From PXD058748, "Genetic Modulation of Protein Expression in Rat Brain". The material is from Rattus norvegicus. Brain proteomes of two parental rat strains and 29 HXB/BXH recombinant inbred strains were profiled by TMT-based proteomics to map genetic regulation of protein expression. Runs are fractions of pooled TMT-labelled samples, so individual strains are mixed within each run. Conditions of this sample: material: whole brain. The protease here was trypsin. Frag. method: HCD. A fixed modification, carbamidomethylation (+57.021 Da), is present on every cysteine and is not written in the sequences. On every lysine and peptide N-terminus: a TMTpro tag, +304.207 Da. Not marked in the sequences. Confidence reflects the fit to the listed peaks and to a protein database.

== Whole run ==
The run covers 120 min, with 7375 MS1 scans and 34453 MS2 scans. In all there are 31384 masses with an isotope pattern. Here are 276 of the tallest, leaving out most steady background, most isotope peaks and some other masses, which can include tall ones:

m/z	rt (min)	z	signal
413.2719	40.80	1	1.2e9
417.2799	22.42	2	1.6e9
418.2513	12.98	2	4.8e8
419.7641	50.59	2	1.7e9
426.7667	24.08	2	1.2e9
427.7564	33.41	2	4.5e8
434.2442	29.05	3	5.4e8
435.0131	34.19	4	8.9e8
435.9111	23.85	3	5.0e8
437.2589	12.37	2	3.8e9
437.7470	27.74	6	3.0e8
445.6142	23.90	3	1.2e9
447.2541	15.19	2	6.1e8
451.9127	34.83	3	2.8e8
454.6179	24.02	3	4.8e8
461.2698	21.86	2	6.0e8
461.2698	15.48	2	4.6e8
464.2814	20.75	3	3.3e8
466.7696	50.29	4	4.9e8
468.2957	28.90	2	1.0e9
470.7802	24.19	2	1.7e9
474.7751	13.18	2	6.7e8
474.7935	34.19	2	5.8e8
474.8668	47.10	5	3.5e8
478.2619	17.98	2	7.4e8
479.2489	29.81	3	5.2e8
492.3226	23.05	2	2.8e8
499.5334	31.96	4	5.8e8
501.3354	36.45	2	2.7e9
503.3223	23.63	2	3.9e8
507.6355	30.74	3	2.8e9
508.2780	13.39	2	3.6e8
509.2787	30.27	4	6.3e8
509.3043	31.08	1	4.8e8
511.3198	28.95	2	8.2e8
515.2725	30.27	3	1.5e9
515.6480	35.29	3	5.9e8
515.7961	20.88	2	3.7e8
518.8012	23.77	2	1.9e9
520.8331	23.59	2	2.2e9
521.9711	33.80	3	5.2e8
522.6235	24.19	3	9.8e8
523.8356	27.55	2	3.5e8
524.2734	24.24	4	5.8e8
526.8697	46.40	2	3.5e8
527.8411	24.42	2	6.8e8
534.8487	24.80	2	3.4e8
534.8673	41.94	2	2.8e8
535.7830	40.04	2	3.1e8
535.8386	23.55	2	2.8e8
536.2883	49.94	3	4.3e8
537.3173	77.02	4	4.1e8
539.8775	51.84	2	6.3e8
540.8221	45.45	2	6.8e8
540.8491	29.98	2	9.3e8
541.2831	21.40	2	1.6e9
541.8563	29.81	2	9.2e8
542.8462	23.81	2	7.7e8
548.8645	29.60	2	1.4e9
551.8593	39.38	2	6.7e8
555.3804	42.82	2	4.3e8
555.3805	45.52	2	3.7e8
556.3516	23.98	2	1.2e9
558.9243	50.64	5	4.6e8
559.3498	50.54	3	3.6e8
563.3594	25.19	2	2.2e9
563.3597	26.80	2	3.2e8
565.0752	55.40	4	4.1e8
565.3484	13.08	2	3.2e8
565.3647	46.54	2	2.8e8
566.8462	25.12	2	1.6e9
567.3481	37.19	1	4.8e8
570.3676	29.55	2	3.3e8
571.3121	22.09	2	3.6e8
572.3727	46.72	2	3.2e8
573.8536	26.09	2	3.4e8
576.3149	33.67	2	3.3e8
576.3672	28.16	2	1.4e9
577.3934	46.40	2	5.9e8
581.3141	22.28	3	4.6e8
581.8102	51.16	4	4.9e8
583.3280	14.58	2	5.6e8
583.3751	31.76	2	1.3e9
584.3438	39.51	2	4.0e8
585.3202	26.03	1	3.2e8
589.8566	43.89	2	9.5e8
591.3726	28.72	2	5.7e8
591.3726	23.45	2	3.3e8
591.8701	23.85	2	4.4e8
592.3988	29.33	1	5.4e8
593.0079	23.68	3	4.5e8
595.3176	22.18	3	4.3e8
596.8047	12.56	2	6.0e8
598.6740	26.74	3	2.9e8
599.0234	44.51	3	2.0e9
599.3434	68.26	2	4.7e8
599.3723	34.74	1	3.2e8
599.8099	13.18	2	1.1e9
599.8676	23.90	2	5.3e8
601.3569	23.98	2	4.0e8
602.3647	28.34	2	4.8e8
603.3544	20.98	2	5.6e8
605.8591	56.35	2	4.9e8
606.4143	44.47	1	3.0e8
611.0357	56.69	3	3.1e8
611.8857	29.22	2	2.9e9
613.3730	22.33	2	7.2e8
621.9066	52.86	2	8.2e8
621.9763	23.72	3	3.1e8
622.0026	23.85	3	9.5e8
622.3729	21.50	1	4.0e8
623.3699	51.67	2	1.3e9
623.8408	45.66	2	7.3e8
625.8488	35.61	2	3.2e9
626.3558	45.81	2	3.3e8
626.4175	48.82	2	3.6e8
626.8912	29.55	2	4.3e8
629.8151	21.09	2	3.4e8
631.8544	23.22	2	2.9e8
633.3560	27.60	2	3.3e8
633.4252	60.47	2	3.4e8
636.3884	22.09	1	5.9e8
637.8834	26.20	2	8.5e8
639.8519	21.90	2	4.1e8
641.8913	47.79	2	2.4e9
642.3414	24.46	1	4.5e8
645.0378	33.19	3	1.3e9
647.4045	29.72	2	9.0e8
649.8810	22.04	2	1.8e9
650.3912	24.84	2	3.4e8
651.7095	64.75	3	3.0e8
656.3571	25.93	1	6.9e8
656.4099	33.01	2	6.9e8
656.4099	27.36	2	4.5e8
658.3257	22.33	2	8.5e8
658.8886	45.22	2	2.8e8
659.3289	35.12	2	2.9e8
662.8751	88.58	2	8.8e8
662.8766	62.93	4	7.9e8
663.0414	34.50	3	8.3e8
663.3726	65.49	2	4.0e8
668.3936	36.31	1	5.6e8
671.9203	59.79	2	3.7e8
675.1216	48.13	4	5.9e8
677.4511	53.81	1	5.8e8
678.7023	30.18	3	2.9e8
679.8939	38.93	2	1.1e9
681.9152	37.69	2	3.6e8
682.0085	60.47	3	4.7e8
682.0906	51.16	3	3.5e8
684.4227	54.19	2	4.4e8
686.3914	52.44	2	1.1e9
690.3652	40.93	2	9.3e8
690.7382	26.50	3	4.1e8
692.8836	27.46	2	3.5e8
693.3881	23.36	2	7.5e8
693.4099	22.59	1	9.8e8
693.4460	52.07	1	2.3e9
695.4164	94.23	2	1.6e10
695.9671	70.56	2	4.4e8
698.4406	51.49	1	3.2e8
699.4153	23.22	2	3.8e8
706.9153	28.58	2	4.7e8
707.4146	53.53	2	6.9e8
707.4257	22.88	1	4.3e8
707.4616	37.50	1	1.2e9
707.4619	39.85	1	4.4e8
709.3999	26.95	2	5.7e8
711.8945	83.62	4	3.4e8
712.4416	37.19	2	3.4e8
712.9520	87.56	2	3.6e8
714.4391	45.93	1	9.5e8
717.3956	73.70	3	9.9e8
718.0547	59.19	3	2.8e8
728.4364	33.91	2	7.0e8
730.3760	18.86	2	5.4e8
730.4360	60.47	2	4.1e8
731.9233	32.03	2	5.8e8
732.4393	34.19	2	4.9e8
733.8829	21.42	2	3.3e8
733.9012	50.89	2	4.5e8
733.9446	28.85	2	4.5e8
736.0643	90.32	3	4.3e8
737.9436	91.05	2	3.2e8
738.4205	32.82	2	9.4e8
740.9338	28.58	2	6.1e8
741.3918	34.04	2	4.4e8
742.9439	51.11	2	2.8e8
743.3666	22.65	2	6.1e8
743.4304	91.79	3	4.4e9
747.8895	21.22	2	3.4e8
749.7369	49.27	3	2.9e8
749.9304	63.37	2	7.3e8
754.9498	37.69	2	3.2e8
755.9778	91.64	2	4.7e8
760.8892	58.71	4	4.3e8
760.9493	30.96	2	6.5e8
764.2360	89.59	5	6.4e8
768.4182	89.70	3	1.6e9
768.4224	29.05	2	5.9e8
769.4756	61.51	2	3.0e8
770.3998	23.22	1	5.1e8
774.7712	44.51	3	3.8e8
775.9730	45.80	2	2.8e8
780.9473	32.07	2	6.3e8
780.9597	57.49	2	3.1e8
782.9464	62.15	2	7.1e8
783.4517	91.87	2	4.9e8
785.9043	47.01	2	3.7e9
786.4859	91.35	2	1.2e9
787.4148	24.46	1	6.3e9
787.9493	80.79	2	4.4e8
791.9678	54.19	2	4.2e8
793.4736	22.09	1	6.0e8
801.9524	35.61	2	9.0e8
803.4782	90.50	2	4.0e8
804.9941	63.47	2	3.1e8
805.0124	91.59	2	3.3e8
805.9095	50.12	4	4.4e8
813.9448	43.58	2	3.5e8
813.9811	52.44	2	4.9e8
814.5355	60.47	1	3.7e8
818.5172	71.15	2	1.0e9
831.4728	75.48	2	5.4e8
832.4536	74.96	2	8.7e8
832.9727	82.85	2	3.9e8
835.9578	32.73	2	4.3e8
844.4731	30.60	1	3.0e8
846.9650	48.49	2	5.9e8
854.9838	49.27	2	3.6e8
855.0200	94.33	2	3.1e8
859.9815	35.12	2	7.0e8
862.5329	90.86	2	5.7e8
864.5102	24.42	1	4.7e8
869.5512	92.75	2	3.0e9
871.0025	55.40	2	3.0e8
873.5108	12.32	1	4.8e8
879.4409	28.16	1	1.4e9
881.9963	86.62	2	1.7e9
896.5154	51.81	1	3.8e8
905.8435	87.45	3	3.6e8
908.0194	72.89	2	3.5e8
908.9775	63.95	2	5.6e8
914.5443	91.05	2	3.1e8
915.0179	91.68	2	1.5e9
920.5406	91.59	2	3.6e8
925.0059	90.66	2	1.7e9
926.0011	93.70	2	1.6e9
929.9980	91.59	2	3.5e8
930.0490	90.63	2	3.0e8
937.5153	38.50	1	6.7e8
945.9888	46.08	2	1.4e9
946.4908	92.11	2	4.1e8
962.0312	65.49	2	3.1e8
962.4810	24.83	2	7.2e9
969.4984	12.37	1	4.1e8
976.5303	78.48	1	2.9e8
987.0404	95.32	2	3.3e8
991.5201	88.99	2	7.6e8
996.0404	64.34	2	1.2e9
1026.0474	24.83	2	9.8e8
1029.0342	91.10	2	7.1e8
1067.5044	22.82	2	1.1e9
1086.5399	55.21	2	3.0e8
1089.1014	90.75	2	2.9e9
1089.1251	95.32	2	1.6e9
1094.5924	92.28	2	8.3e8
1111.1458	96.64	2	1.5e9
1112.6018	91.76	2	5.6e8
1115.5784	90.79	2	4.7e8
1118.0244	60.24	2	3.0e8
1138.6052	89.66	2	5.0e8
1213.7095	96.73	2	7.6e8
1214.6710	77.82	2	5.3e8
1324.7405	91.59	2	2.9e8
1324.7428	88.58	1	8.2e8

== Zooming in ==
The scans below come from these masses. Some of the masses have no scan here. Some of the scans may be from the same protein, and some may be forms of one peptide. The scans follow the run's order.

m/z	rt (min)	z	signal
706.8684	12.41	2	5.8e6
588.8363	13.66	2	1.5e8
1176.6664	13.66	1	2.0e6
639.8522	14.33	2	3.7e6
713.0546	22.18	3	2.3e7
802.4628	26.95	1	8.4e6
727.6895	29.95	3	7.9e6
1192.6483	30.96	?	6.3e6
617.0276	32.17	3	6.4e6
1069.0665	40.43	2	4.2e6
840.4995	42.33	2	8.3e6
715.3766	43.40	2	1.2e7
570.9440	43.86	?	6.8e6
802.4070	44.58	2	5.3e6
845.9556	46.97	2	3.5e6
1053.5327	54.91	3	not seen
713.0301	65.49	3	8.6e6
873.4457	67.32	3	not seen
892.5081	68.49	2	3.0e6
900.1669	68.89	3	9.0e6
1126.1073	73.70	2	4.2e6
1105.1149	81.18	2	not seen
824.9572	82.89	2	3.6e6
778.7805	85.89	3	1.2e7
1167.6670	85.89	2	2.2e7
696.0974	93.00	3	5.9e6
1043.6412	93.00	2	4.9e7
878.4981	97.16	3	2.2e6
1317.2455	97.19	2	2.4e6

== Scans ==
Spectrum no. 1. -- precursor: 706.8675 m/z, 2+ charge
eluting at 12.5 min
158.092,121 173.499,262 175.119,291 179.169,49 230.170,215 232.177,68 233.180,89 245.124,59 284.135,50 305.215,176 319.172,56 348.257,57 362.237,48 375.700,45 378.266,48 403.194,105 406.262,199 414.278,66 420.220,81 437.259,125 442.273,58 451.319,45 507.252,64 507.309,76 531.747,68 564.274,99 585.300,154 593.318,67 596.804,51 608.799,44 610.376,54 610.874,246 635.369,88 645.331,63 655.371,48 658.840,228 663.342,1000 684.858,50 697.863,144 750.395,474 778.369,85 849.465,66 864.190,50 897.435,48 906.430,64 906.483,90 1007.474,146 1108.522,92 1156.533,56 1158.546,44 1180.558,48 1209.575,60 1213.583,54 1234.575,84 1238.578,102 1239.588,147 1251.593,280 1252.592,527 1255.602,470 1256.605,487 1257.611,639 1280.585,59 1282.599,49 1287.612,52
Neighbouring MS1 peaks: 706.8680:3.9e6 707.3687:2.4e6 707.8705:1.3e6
Possible identities:
* TTQDVGSTGSR (confidence 99%)
From: Multiple C2 and transmembrane domain-containing protein 1 (Mctp1, D4ABL6)
Annotation:
175.119 y1
319.172 y3
420.220 y4
507.252 y5
564.274 y6
663.342 y7
778.369 y8
906.430 y9
1007.474 y10
406.262 b1
507.309 b2
635.369 b3
750.395 b4
849.465 b5
906.483 b6
158.092 y1-NH3
245.124 y2-NH3
403.194 y4-NH3
645.331 y7-H2O
378.266 a1
697.863 precursor-H2O++
305.215 intact tag

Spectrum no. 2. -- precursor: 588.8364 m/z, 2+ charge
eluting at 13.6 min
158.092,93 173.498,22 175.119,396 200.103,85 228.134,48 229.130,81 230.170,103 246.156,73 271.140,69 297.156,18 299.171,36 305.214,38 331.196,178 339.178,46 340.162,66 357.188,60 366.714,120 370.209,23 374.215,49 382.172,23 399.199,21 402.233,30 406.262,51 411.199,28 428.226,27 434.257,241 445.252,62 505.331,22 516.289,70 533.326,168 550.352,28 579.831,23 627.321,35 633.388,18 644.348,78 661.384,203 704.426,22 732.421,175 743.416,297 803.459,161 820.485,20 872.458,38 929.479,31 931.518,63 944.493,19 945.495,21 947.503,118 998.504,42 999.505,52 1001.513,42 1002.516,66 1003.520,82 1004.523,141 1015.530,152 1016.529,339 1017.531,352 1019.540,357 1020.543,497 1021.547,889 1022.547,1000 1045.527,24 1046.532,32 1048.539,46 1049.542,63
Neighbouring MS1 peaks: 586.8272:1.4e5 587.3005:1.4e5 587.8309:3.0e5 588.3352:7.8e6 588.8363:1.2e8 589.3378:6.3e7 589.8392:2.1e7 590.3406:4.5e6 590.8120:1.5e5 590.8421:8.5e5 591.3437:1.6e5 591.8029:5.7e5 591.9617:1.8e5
Possible identities:
* EVQAAQAR (confidence 99%)
From: Apolipoprotein E (Apoe, P02650)
Annotation:
175.119 y1
246.156 y2
374.215 y3
445.252 y4
516.289 y5
644.348 y6
743.416 y7
434.257 b1
533.326 b2
661.384 b3
732.421 b4
803.459 b5
931.518 b6
158.092 y1-NH3
229.130 y2-NH3
357.188 y3-NH3
428.226 y4-NH3
627.321 y6-NH3
406.262 a1
505.331 a2
633.388 a3
704.426 a4
579.831 precursor-H2O++
271.140 internal QAA
299.171 internal VQA
370.209 internal VQAA
399.199 internal QAAQ
305.214 intact tag

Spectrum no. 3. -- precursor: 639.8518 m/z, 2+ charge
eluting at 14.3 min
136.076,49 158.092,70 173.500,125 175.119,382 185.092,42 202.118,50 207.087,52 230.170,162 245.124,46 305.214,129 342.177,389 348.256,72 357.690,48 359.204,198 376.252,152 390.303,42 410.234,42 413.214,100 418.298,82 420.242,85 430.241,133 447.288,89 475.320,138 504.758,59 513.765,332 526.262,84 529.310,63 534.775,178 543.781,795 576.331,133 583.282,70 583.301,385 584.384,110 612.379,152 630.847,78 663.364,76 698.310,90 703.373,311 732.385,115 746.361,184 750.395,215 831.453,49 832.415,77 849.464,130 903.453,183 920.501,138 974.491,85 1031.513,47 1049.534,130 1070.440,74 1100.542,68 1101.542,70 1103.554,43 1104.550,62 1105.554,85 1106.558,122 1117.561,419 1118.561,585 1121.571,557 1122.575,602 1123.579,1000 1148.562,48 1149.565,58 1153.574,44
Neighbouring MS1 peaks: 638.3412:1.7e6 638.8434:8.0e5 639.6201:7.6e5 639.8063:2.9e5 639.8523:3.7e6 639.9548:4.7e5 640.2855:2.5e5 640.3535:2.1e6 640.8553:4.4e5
Possible identities:
* AAESSVAPSR (confidence 99%)
From: Mitochondrial ribosomal protein S35 (Mrps35, A0ABK0LF84)
Annotation:
175.119 y1
359.204 y3
430.241 y4
529.310 y5
703.373 y7
832.415 y8
903.453 y9
376.252 b1
447.288 b2
576.331 b3
663.364 b4
750.395 b5
849.464 b6
920.501 b7
158.092 y1-NH3
245.124 y2-NH3
342.177 y3-NH3
413.214 y4-NH3
732.385 b5-H2O
831.453 b6-H2O
348.256 a1
630.847 precursor-H2O++
305.214 intact tag

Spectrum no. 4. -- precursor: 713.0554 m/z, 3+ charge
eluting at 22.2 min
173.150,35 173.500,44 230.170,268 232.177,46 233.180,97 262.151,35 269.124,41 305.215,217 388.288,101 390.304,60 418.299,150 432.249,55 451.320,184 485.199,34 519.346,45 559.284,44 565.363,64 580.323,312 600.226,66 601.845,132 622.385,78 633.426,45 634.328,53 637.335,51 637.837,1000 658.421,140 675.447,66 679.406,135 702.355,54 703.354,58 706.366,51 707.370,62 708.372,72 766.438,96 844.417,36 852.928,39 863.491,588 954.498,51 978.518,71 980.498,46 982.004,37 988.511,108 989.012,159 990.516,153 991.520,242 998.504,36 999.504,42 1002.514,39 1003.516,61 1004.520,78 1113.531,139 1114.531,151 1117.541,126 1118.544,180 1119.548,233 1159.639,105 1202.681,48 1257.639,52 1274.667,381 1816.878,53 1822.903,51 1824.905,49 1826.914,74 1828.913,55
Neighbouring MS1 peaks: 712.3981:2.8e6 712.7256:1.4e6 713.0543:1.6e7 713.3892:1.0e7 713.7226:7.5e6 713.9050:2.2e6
Possible identities:
* ITRPGNTDDPSGGNK (confidence 99%)
From: Heterogeneous nuclear ribonucleoprotein L-like (Hnrnpll, A0ABK0M262)
Annotation:
451.320 y1
565.363 y2
622.385 y3
679.406 y4
766.438 y5
863.491 y6
432.249 y6++
978.518 y7
418.299 b1
519.346 b2
675.447 b3
1159.639 b8
580.323 b8++
1274.667 b9
637.837 b9++
658.421 b3-NH3
1257.639 b9-NH3
390.304 a1
269.124 internal PGN
485.199 internal PGNTD
600.226 internal PGNTDD
305.215 intact tag

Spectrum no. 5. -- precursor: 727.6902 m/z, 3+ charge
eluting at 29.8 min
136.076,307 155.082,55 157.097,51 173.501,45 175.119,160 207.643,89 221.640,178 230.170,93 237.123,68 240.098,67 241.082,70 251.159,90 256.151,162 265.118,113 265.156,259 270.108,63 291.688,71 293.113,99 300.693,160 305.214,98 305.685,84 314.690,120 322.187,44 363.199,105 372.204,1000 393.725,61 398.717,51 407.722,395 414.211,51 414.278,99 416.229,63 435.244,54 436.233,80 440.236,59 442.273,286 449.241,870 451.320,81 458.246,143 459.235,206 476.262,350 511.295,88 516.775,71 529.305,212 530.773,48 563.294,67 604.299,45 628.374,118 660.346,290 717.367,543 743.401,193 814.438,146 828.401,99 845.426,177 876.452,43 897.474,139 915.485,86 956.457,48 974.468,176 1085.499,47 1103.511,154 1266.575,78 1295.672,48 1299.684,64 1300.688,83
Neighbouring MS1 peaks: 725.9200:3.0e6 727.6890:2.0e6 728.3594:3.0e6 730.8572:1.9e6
Possible identities:
* HSVDATYEEQGPSPGFR (confidence 99%)
From: Voltage-dependent N-type calcium channel subunit alpha-1B (Cacna1b, Q02294)
Annotation:
175.119 y1
322.187 y2
476.262 y4
563.294 y5
660.346 y6
717.367 y7
845.426 y8
974.468 y9
1103.511 y10
1266.575 y11
442.273 b1
221.640 b1++
529.305 b2
265.156 b2++
628.374 b3
314.690 b3++
743.401 b4
372.204 b4++
814.438 b5
407.722 b5++
915.485 b6
458.246 b6++
604.299 b8++
459.235 y4-NH3
828.401 y8-NH3
414.211 y8-H2O++
956.457 y9-H2O
1085.499 y10-H2O
511.295 b2-H2O
256.151 b2-H2O++
305.685 b3-H2O++
363.199 b4-H2O++
398.717 b5-H2O++
897.474 b6-H2O
449.241 b6-H2O++
530.773 b7-H2O++
414.278 a1
155.082 internal GP
237.123 internal TY-CO
265.118 internal TY
293.113 internal YE
136.076 imm Y
305.214 intact tag

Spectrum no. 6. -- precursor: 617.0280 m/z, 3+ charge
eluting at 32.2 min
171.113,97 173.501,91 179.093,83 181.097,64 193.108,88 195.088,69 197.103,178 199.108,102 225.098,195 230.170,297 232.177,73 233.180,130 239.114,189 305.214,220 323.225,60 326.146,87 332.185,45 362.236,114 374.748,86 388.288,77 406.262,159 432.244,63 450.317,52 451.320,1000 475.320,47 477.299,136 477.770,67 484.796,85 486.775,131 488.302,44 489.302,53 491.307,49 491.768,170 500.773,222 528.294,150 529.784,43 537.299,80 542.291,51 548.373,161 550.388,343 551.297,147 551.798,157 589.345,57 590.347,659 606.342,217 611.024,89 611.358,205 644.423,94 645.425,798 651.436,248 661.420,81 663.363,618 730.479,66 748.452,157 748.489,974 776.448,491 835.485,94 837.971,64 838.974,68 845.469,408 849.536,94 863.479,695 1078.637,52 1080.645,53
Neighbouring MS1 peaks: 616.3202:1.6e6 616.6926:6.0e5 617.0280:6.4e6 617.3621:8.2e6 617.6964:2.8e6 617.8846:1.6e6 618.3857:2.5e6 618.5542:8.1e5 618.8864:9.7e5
Possible identities:
* TAEGLSHTPTVK (confidence 99%)
From: E3 ubiquitin-protein ligase pellino homolog (Peli1, A6JQ36)
Annotation:
451.320 y1
550.388 y2
651.436 y3
748.489 y4
374.748 y4++
849.536 y5
406.262 b1
477.299 b2
606.342 b3
663.363 b4
776.448 b5
863.479 b6
500.773 b7++
551.297 b8++
730.479 y4-H2O
484.796 y6-H2O++
845.469 b6-H2O
491.768 b7-H2O++
542.291 b8-H2O++
748.452 a5
835.485 a6
611.024 precursor-H2O+++
171.113 internal GL
181.097 internal TP-H2O
197.103 internal SH-CO
199.108 internal TP
225.098 internal SH
239.114 internal HT
326.146 internal SHT
305.214 intact tag
551.798 b8++ M+1

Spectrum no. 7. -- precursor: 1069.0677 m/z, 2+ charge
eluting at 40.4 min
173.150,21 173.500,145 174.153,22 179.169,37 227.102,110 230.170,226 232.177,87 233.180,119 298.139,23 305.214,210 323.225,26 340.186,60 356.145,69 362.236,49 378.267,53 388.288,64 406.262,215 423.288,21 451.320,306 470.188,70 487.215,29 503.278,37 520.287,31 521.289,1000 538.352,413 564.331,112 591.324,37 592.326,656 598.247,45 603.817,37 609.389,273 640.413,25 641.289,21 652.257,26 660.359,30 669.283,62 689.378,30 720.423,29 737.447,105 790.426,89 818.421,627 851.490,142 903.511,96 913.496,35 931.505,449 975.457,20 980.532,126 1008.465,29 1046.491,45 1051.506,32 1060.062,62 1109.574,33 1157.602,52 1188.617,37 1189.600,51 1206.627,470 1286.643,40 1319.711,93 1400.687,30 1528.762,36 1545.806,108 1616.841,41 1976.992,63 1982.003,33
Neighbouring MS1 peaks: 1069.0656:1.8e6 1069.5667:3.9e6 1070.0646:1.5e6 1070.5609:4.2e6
Possible identities:
* TDAPELPEENQASK (confidence 99%)
From: Complement C5 (C5, P08650)
Annotation:
451.320 y1
538.352 y2
609.389 y3
737.447 y4
851.490 y5
980.532 y6
1109.574 y7
1206.627 y8
603.817 y8++
1319.711 y9
660.359 y9++
1545.806 y11
1616.841 y12
406.262 b1
521.289 b2
592.326 b3
689.378 b4
818.421 b5
931.505 b6
1157.602 b8
1286.643 b9
1400.687 b10
720.423 y4-NH3
1188.617 y8-H2O
1189.600 y8-NH3
503.278 b2-H2O
913.496 b6-H2O
378.267 a1
564.331 a3
790.426 a5
903.511 a6
1060.062 precursor-H2O++
227.102 internal PE
298.139 internal APE
340.186 internal PEL
356.145 internal PEE
470.188 internal PEEN
598.247 internal PEENQ
669.283 internal PEENQA
305.214 intact tag

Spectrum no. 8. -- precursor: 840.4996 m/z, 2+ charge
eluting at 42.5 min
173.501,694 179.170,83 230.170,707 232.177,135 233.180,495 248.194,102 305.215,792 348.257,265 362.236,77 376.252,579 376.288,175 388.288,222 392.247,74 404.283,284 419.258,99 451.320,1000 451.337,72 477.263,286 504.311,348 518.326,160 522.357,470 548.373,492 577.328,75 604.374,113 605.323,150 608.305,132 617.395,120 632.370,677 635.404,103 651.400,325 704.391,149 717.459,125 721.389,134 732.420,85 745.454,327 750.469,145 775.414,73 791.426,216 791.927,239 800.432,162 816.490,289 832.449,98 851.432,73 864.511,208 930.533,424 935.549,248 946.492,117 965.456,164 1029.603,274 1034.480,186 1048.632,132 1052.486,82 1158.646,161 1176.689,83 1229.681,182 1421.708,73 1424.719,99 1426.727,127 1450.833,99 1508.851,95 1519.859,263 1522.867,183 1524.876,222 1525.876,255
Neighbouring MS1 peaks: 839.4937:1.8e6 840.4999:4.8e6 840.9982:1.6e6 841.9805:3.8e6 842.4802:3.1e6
Possible identities:
* AQQLANVEAK (confidence 99%)
From: Major vault protein (Mvp, Q62667)
Annotation:
451.320 y1
522.357 y2
651.400 y3
750.469 y4
864.511 y5
935.549 y6
1048.632 y7
1176.689 y8
376.252 b1
504.311 b2
632.370 b3
745.454 b4
816.490 b5
930.533 b6
1029.603 b7
1158.646 b8
1229.681 b9
348.257 a1
604.374 a3
717.459 a4
305.215 intact tag
Probably mixed in: NGEVQNLAVK (2+, m/z 840.50): b3 605.323, b4 704.391, b5 832.449, b6 946.492

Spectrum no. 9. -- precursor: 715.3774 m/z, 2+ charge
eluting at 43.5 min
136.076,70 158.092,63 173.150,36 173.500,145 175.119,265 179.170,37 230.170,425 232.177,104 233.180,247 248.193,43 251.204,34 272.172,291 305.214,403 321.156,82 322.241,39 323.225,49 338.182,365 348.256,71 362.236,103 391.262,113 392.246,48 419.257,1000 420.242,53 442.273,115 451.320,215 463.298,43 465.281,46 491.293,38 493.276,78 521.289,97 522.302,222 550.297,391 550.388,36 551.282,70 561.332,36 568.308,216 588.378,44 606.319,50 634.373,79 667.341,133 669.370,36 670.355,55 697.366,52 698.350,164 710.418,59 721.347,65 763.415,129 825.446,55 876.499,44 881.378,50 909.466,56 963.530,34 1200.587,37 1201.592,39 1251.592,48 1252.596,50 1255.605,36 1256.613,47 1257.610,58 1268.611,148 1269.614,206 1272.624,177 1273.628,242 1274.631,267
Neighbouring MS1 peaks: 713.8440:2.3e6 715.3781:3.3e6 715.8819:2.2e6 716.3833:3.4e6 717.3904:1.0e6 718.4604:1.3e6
Possible identities:
* SEIELSEYR (confidence 99%)
From: Unc-79 homolog, NALCN channel complex subunit (Unc79, A0A8I5ZNV0)
Annotation:
175.119 y1
338.182 y2
667.341 y5
909.466 y7
392.246 b1
521.289 b2
634.373 b3
763.415 b4
876.499 b5
963.530 b6
158.092 y1-NH3
321.156 y2-NH3
136.076 imm Y
305.214 intact tag

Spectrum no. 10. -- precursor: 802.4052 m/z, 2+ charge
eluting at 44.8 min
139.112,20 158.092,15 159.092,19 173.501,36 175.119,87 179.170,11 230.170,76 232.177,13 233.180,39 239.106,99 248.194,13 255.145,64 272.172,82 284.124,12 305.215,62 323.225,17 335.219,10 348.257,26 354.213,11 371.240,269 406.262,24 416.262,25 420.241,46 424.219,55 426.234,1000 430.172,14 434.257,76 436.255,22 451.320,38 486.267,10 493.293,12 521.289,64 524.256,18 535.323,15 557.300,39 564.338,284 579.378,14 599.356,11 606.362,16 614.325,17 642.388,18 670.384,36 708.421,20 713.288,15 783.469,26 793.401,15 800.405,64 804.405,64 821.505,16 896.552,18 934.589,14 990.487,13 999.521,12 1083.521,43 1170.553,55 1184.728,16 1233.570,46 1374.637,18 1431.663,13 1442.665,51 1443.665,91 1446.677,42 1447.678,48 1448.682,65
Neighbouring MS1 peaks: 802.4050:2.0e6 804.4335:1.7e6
Possible identities:
* ESPGEWGADVPR (confidence 99%)
From: non-specific serine/threonine protein kinase (rCG_54042, A6JB87)
Annotation:
175.119 y1
272.172 y2
371.240 y3
486.267 y4
557.300 y5
614.325 y6
800.405 y7
1083.521 y10
1170.553 y11
434.257 b1
521.289 b2
804.405 b5
990.487 b6
1233.570 b9
158.092 y1-NH3
255.145 y2-NH3
354.213 y3-NH3
406.262 a1
493.293 a2
793.401 precursor-H2O++
284.124 internal PGE
430.172 internal GEWG
159.092 imm W
305.215 intact tag

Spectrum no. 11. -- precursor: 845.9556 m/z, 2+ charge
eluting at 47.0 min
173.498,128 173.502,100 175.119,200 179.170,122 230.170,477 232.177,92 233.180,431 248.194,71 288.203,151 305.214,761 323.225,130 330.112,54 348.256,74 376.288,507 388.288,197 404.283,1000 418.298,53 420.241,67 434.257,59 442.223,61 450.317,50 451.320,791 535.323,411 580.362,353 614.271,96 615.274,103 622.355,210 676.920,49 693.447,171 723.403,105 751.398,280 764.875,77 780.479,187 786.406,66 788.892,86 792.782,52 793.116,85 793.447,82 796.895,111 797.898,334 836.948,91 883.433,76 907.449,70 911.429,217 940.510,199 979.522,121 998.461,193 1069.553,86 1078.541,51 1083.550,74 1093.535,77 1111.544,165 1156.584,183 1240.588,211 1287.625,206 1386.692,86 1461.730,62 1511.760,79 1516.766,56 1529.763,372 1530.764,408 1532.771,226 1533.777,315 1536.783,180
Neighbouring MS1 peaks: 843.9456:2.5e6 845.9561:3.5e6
Possible identities:
* VMSECSLEK (confidence 99%)
From: Voltage-dependent N-type calcium channel subunit alpha-1B (Cacna1b, Q02294)
Annotation:
451.320 y1
580.362 y2
693.447 y3
780.479 y4
940.510 y5
1069.553 y6
1156.584 y7
1287.625 y8
404.283 b1
535.323 b2
622.355 b3
751.398 b4
911.429 b5
998.461 b6
1111.544 b7
1240.588 b8
1093.535 b7-H2O
376.288 a1
723.403 a4
883.433 a5
1083.550 a7
836.948 precursor-H2O++
305.214 intact tag

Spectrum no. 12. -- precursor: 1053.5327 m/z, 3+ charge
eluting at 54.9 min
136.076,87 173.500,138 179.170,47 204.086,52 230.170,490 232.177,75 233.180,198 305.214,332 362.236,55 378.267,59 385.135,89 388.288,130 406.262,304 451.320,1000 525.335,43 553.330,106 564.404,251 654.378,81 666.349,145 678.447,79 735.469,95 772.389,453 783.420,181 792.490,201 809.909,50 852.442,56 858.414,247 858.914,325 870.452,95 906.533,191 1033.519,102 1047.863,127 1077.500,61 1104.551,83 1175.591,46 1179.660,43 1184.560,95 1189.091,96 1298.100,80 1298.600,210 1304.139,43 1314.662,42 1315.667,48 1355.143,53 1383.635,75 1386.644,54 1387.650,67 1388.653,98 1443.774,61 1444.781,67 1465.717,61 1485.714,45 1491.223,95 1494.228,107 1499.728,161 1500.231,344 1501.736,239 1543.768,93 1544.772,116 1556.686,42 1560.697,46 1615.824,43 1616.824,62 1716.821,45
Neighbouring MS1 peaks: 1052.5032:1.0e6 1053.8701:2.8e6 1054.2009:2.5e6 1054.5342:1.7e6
Possible identities:
* TFTESYAARPDGDYTSSVNGGNIK (confidence 99%)
From: Zinc finger C2HC domain-containing protein 1A (Zc2hc1a, A0A8I6AU51)
Annotation:
451.320 y1
564.404 y2
678.447 y3
735.469 y4
792.490 y5
906.533 y6
1179.660 y9
1443.774 y11
1615.824 y13
406.262 b1
553.330 b2
654.378 b3
783.420 b4
870.452 b5
1033.519 b6
1104.551 b7
1175.591 b8
666.349 b9++
1543.768 b11
772.389 b11++
858.414 b13++
1077.500 b17++
1298.100 b22++
852.442 b5-H2O
1314.662 b9-NH3
378.267 a1
525.335 a2
1047.863 precursor-NH3+++
385.135 internal PDGD
136.076 imm Y
305.214 intact tag
858.914 b13++ M+1
1298.600 b22++ M+1
1315.667 b9-NH3 M+1
1444.781 y11 M+1
1544.772 b11 M+1
1616.824 y13 M+1

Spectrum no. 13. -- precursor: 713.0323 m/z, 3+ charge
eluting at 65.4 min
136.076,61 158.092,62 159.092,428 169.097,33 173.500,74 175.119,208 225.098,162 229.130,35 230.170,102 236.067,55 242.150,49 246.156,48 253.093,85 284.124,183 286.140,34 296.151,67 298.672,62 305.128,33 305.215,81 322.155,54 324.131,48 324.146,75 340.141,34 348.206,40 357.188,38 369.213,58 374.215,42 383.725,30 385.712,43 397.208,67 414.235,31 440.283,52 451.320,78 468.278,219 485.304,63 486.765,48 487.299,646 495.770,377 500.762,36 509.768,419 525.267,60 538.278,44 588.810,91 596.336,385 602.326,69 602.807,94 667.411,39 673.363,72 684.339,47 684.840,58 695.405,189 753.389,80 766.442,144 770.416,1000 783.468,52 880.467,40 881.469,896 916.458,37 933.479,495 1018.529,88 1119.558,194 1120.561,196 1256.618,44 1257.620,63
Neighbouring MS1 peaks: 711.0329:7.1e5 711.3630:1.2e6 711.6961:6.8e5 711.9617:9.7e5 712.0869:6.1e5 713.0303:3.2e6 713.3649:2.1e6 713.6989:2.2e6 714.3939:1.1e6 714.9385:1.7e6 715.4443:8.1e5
Possible identities:
* YQVADHWYPADLQAR (confidence 99%)
From: Glutathione S-transferase theta-2 (Gstt2, P30713)
Annotation:
175.119 y1
246.156 y2
374.215 y3
487.299 y4
602.326 y5
673.363 y6
770.416 y7
385.712 y7++
933.479 y8
1119.558 y9
1256.618 y10
468.278 b1
596.336 b2
695.405 b3
766.442 b4
881.469 b5
1018.529 b6
509.768 b6++
602.807 b7++
684.339 b8++
158.092 y1-NH3
229.130 y2-NH3
357.188 y3-NH3
753.389 y7-NH3
916.458 y8-NH3
500.762 b6-H2O++
440.283 a1
667.411 a3
169.097 internal PA
225.098 internal DH-CO
242.150 internal LQ
253.093 internal DH
284.124 internal PAD
286.140 internal VAD
296.151 internal HW-CO
324.131 internal ADH
324.146 internal HW
397.208 internal PADL
525.267 internal PADLQ
136.076 imm Y
159.092 imm W
305.215 intact tag
684.840 b8++ M+1
1120.561 y9 M+1
1257.620 y10 M+1

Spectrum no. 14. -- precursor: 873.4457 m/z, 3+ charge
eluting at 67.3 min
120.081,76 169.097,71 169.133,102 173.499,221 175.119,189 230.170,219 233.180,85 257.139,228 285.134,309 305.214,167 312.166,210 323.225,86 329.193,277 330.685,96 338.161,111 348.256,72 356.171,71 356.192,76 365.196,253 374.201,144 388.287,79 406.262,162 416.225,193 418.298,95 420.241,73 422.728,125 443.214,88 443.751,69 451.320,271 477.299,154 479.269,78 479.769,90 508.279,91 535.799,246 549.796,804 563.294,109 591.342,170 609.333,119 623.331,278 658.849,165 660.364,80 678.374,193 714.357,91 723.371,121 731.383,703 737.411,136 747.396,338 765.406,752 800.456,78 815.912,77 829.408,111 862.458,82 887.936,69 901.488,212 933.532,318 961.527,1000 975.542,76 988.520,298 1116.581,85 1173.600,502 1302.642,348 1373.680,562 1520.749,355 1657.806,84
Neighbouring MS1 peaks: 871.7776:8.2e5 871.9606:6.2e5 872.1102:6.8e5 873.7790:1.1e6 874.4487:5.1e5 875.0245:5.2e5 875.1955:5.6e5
Possible identities:
* TANSSPVHFAEGQSGLPAFSPGR (confidence 99%)
From: Voltage-dependent N-type calcium channel subunit alpha-1B (Cacna1b, Q02294)
Annotation:
175.119 y1
329.193 y3
416.225 y4
563.294 y5
731.383 y7
901.488 y9
988.520 y10
1116.581 y11
1173.600 y12
1302.642 y13
1373.680 y14
1520.749 y15
1657.806 y16
829.408 y16++
406.262 b1
477.299 b2
591.342 b3
678.374 b4
765.406 b5
862.458 b6
961.527 b7
549.796 b8++
623.331 b9++
658.849 b10++
723.371 b11++
815.912 b13++
887.936 b15++
312.166 y3-NH3
714.357 y7-NH3
660.364 b4-H2O
747.396 b5-H2O
737.411 a5
933.532 a7
169.097 internal PA
257.139 internal HF-CO
285.134 internal HF
356.171 internal HFA
120.081 imm F
305.214 intact tag

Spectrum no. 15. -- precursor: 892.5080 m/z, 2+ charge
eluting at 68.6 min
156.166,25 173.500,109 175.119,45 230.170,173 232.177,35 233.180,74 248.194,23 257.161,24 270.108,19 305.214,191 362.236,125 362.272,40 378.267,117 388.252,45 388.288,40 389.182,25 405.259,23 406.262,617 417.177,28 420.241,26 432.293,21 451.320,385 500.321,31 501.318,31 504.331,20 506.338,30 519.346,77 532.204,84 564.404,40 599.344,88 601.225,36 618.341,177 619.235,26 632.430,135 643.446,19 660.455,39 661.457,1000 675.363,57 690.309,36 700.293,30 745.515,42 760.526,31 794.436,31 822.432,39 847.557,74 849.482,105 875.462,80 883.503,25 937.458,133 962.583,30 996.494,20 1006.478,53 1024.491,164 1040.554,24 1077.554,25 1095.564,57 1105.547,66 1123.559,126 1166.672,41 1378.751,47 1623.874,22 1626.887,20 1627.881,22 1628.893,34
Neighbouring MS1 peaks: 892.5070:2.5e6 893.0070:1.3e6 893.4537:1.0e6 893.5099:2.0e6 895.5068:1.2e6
Possible identities:
* TPDGFDSVPLK (confidence 99%)
From: Endosome/lysosome-associated apoptosis and autophagy regulator 1 (Elapor1, B2RYC5)
Annotation:
451.320 y1
564.404 y2
661.457 y3
760.526 y4
847.557 y5
962.583 y6
1166.672 y8
1378.751 y10
406.262 b1
618.341 b3
675.363 b4
822.432 b5
937.458 b6
1024.491 b7
1123.559 b8
643.446 y3-H2O
1006.478 b7-H2O
1105.547 b8-H2O
378.267 a1
794.436 a5
996.494 a7
1095.564 a8
883.503 precursor-H2O++
270.108 internal PDG
417.177 internal PDGF
532.204 internal PDGFD
619.235 internal PDGFDS
305.214 intact tag

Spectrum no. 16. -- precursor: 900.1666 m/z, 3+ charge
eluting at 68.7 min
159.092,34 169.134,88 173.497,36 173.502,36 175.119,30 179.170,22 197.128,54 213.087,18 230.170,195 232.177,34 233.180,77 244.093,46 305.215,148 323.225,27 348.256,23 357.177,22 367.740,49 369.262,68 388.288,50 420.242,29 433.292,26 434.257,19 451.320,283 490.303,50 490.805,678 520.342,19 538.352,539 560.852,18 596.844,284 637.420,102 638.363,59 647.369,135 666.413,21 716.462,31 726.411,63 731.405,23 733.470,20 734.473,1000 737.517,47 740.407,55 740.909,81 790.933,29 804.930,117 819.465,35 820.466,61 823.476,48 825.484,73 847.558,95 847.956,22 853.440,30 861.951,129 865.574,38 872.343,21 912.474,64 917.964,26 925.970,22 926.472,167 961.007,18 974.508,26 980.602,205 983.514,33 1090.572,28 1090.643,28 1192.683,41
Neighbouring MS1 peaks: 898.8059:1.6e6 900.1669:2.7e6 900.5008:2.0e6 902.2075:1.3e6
Possible identities:
* KQDPDTWENELPVSK (confidence 99%)
From: Ubiquitin carboxyl-terminal hydrolase (Usp13, A0ABK0M4U5)
Annotation:
451.320 y1
538.352 y2
637.420 y3
734.473 y4
367.740 y4++
847.558 y5
1090.643 y7
737.517 b1
369.262 b1++
865.574 b2
433.292 b2++
980.602 b3
490.805 b3++
1192.683 b5
596.844 b5++
647.369 b6++
740.407 b7++
804.930 b8++
861.951 b9++
926.472 b10++
520.342 y2-H2O
716.462 y4-H2O
638.363 b6-H2O++
731.405 b7-H2O++
853.440 b9-NH3++
917.964 b10-NH3++
974.508 b11-NH3++
169.134 internal PV-CO
197.128 internal PV
213.087 internal DP
244.093 internal QD
357.177 internal NEL
159.092 imm W
305.215 intact tag
740.909 b7++ M+1

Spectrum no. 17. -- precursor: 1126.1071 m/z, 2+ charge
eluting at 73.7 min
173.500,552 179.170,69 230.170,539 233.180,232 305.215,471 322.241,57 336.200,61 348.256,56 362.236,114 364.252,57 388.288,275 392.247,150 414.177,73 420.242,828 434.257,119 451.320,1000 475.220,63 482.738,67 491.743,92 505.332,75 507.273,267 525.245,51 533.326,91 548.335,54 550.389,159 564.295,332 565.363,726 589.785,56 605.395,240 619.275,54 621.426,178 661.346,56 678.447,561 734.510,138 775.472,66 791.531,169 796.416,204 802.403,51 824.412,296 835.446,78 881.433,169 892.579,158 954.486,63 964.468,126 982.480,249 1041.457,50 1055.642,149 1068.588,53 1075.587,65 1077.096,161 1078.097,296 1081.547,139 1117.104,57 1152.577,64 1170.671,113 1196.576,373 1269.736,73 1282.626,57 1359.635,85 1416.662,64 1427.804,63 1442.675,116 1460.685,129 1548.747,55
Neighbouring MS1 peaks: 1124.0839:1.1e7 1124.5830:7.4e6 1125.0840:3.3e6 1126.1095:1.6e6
Possible identities:
* DSGPYGTVDYTIINK (confidence 99%)
From: Protocadherin Fat 2 (Fat2, O88277)
Annotation:
451.320 y1
565.363 y2
678.447 y3
791.531 y4
892.579 y5
1055.642 y6
1170.671 y7
1269.736 y8
1427.804 y10
420.242 b1
507.273 b2
564.295 b3
661.346 b4
824.412 b5
881.433 b6
982.480 b7
1081.547 b8
1196.576 b9
1359.635 b10
1460.685 b11
548.335 y2-NH3
964.468 b7-H2O
1442.675 b11-H2O
392.247 a1
796.416 a5
954.486 a7
1117.104 precursor-H2O++
305.215 intact tag

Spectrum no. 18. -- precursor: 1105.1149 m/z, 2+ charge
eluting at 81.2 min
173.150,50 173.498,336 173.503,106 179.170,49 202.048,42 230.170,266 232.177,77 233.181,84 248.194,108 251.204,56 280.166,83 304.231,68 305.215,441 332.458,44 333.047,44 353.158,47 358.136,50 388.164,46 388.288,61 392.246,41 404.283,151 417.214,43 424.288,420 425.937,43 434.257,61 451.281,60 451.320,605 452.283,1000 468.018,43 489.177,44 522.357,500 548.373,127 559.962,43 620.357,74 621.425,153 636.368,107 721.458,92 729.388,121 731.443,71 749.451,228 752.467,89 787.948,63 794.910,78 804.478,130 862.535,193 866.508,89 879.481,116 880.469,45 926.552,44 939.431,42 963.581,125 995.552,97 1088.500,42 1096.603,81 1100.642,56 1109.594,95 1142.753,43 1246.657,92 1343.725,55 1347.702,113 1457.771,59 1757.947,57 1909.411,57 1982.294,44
Possible identities:
* FPSLLTHNENMVAK (confidence 99%)
From: Large ribosomal subunit protein uL1 (Rpl10a, P62907)
Annotation:
451.320 y1
522.357 y2
621.425 y3
752.467 y4
866.508 y5
995.552 y6
1109.594 y7
1246.657 y8
1347.702 y9
1757.947 y13
879.481 y13++
452.283 b1
636.368 b3
749.451 b4
862.535 b5
963.581 b6
1100.642 b7
1343.725 b9
1457.771 b10
729.388 b10++
794.910 b11++
731.443 b4-H2O
424.288 a1
721.458 a4
1096.603 precursor-NH3++
353.158 internal THN
358.136 internal NEN
489.177 internal NENM
305.215 intact tag

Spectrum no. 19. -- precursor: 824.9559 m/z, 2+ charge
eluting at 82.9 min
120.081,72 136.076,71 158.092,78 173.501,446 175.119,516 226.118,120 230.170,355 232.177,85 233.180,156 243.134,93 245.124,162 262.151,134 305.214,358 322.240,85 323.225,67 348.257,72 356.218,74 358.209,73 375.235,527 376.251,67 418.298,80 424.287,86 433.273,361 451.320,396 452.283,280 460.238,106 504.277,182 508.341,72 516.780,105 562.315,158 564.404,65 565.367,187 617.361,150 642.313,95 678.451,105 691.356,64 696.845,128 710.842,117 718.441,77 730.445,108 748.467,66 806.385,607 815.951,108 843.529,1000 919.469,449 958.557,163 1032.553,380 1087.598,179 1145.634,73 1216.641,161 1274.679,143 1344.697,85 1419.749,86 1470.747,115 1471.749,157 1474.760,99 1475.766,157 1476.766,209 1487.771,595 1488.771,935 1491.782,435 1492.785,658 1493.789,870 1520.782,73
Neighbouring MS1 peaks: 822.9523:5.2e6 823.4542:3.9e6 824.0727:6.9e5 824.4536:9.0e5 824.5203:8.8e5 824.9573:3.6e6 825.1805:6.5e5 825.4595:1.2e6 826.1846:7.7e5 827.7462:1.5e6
Possible identities:
* QEEDLLIEISR (confidence 99%)
From: Choline/ethanolamine kinase (Chkb, O54783)
Annotation:
175.119 y1
262.151 y2
375.235 y3
504.277 y4
617.361 y5
730.445 y6
843.529 y7
958.557 y8
1087.598 y9
1216.641 y10
433.273 b1
562.315 b2
691.356 b3
806.385 b4
919.469 b5
1032.553 b6
1145.634 b7
1274.679 b8
158.092 y1-NH3
245.124 y2-NH3
358.209 y3-NH3
815.951 precursor-H2O++
243.134 internal IE
356.218 internal LIE
305.214 intact tag

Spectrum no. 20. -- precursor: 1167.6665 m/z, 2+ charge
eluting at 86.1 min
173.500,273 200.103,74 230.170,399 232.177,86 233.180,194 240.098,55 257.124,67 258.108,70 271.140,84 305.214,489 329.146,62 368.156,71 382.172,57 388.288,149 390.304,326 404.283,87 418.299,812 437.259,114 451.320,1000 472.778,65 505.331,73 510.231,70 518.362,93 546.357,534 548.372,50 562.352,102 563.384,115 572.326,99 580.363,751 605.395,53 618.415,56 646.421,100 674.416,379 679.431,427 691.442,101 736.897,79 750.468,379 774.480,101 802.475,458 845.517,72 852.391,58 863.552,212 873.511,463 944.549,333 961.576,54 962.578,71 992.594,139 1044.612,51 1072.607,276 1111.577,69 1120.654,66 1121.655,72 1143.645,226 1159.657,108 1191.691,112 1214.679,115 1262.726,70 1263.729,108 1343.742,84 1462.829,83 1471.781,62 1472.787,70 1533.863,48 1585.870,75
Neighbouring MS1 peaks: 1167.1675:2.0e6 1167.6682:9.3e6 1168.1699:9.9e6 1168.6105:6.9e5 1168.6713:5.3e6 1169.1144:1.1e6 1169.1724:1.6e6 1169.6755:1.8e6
Possible identities:
* LQQQAAQAAQELAVEK (confidence 99%)
From: Early endosome antigen 1 (Eea1, A0A8I6AIN6)
Annotation:
451.320 y1
580.363 y2
679.431 y3
750.468 y4
863.552 y5
992.594 y6
1120.654 y7
1191.691 y8
1262.726 y9
418.299 b1
546.357 b2
674.416 b3
802.475 b4
873.511 b5
944.549 b6
1072.607 b7
1143.645 b8
1214.679 b9
1471.781 b11
562.352 y2-H2O
390.304 a1
518.362 a2
646.421 a3
774.480 a4
845.517 a5
1044.612 a7
200.103 internal QA
240.098 internal QE-H2O
257.124 internal QQ
258.108 internal QE
271.140 internal QAA
329.146 internal AQE
305.214 intact tag
1121.655 y7 M+1
1263.729 y9 M+1
1472.787 b11 M+1

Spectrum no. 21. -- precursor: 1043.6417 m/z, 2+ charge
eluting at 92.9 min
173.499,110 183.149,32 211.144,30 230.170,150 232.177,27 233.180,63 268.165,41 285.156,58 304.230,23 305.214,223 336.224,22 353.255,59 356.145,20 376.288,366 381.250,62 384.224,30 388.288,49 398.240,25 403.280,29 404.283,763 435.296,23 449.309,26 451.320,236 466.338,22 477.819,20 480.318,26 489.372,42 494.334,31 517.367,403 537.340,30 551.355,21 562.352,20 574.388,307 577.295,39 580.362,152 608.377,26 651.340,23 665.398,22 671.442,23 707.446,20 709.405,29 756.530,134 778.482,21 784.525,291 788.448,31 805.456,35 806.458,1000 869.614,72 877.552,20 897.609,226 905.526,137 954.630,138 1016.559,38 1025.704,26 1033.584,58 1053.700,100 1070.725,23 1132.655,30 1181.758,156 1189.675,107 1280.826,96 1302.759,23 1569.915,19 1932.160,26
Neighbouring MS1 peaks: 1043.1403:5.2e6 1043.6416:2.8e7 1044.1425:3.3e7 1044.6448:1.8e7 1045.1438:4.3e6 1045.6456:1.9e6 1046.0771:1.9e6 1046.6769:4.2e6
Possible identities:
* VLGPLIGVQVPEEK (confidence 99%)
From: Glutathione S-transferase theta-2 (Gstt2, P30713)
Annotation:
451.320 y1
580.362 y2
709.405 y3
806.458 y4
905.526 y5
1033.584 y6
1132.655 y7
1189.675 y8
1302.759 y9
1569.915 y12
404.283 b1
517.367 b2
574.388 b3
671.442 b4
784.525 b5
897.609 b6
954.630 b7
1053.700 b8
1181.758 b9
1280.826 b10
562.352 y2-H2O
788.448 y4-H2O
1016.559 y6-NH3
376.288 a1
489.372 a2
756.530 a5
869.614 a6
1025.704 a8
183.149 internal PL-CO
211.144 internal PL
268.165 internal LGP
285.156 internal GVQ
356.145 internal PEE
381.250 internal LGPL
384.224 internal GVQV
398.240 internal IGVQ
480.318 internal PLIGV
608.377 internal PLIGVQ
305.214 intact tag

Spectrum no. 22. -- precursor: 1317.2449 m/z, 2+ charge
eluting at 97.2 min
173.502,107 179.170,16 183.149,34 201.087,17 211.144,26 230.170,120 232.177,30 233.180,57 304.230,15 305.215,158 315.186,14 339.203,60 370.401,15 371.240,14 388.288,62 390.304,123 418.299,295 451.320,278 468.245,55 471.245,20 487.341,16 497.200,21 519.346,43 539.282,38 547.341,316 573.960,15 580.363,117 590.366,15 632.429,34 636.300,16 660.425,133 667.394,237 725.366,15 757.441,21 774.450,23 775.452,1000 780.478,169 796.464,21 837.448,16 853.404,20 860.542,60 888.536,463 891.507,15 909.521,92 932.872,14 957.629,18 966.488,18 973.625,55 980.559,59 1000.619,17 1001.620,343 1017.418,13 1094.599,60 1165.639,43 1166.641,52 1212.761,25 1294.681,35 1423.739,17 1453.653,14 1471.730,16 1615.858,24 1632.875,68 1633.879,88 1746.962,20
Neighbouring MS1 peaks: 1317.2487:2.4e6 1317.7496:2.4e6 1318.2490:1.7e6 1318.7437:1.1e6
Possible identities:
* LELDILPLQEANAELSEK (confidence 99%)
From: Nucleoprotein TPR (Tpr, F1MA98)
Annotation:
451.320 y1
580.363 y2
667.394 y3
780.478 y4
909.521 y5
980.559 y6
1094.599 y7
1165.639 y8
1294.681 y9
1632.875 y12
418.299 b1
547.341 b2
660.425 b3
775.452 b4
888.536 b5
1001.620 b6
891.507 y5-H2O
1615.858 y12-NH3
757.441 b4-H2O
390.304 a1
519.346 a2
632.429 a3
860.542 a5
973.625 a6
183.149 internal LP-CO
201.087 internal EA
211.144 internal LP
339.203 internal PLQ
468.245 internal PLQE
471.245 internal ELDI
539.282 internal PLQEA
305.215 intact tag
1166.641 y8 M+1
1633.879 y12 M+1

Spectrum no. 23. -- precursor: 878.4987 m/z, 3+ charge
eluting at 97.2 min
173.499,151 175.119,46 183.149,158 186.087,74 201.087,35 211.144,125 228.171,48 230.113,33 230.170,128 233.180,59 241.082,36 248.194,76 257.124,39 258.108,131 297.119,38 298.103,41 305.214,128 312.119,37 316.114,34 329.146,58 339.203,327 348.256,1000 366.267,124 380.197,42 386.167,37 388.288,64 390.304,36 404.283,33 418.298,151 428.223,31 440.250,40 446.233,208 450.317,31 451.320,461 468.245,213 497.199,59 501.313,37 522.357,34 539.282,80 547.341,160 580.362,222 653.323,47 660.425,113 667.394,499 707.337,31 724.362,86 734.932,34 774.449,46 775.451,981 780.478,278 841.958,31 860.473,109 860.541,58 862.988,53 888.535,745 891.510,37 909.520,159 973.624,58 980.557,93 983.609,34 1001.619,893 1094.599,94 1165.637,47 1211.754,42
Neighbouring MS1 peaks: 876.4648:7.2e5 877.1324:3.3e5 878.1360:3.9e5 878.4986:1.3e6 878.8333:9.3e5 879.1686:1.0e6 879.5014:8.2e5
Same neutral mass as scan 22, in a different charge state and at about the same time. The peaks in common include that scan's y1, y2, y3, y4, y5, y6, y7 and y8.
Possible identities:
* LELDILPLQEANAELSEK (confidence 99%)
From: Nucleoprotein TPR (Tpr, F1MA98)
Annotation:
451.320 y1
580.362 y2
667.394 y3
780.478 y4
909.520 y5
980.557 y6
1094.599 y7
1165.637 y8
418.298 b1
547.341 b2
660.425 b3
775.451 b4
888.535 b5
1001.619 b6
1211.754 b8
891.510 y5-H2O
983.609 b6-H2O
390.304 a1
860.541 a5
973.624 a6
183.149 internal LP-CO
186.087 internal AN
201.087 internal EA
211.144 internal LP
230.113 internal QE-CO
257.124 internal ANA
258.108 internal QE
329.146 internal QEA
339.203 internal PLQ
386.167 internal EANA
468.245 internal PLQE
539.282 internal PLQEA
653.323 internal PLQEAN
305.214 intact tag

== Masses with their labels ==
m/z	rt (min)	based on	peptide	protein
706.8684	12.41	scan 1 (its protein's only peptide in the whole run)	TTQDVGSTGSR	Mctp1 (rests on one peptide)
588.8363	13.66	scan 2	EVQAAQAR	Apoe
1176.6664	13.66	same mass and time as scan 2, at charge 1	EVQAAQAR	Apoe
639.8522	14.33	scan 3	AAESSVAPSR	Mrps35
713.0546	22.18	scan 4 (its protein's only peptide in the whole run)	ITRPGNTDDPSGGNK	Hnrnpll (rests on one peptide)
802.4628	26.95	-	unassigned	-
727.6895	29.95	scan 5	HSVDATYEEQGPSPGFR	Cacna1b
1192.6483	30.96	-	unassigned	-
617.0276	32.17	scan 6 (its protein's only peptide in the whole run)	TAEGLSHTPTVK	Peli1 (rests on one peptide)
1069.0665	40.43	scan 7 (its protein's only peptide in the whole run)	TDAPELPEENQASK	C5 (rests on one peptide)
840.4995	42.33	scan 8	AQQLANVEAK	Mvp
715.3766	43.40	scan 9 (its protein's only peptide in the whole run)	SEIELSEYR	Unc79 (rests on one peptide)
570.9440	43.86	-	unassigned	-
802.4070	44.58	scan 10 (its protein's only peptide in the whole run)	ESPGEWGADVPR	non-specific serine/threonine protein kinase (A6JB87) (rests on one peptide)
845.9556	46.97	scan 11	VMSECSLEK	Cacna1b
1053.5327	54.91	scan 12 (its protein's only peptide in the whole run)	TFTESYAARPDGDYTSSVNGGNIK	Zc2hc1a (rests on one peptide)
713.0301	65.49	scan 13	YQVADHWYPADLQAR	Gstt2
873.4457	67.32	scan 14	TANSSPVHFAEGQSGLPAFSPGR	Cacna1b
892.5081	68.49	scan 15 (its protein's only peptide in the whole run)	TPDGFDSVPLK	Elapor1 (rests on one peptide)
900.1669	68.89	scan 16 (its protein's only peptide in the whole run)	KQDPDTWENELPVSK	Usp13 (rests on one peptide)
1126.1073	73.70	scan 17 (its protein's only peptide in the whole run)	DSGPYGTVDYTIINK	Fat2 (rests on one peptide)
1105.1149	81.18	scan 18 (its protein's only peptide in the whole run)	FPSLLTHNENMVAK	Rpl10a (rests on one peptide)
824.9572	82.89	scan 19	QEEDLLIEISR	Chkb
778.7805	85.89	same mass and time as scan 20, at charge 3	LQQQAAQAAQELAVEK	Eea1
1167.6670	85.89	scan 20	LQQQAAQAAQELAVEK	Eea1
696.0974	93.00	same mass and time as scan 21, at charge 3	VLGPLIGVQVPEEK	Gstt2
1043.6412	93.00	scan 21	VLGPLIGVQVPEEK	Gstt2
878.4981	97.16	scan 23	LELDILPLQEANAELSEK	Tpr
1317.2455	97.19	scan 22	LELDILPLQEANAELSEK	Tpr

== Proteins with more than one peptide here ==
- Scans 5, 11 and 14: 3 peptides of Voltage-dependent N-type calcium channel subunit alpha-1B (Cacna1b, Q02294). These scans cover residues 1375-1391, 1428-1436 and 2202-2224 of its 2336 residues.
- Scans 13 and 21: 2 peptides of Glutathione S-transferase theta-2 (Gstt2, P30713). These scans cover residues 78-92 and 118-131 of its 244 residues.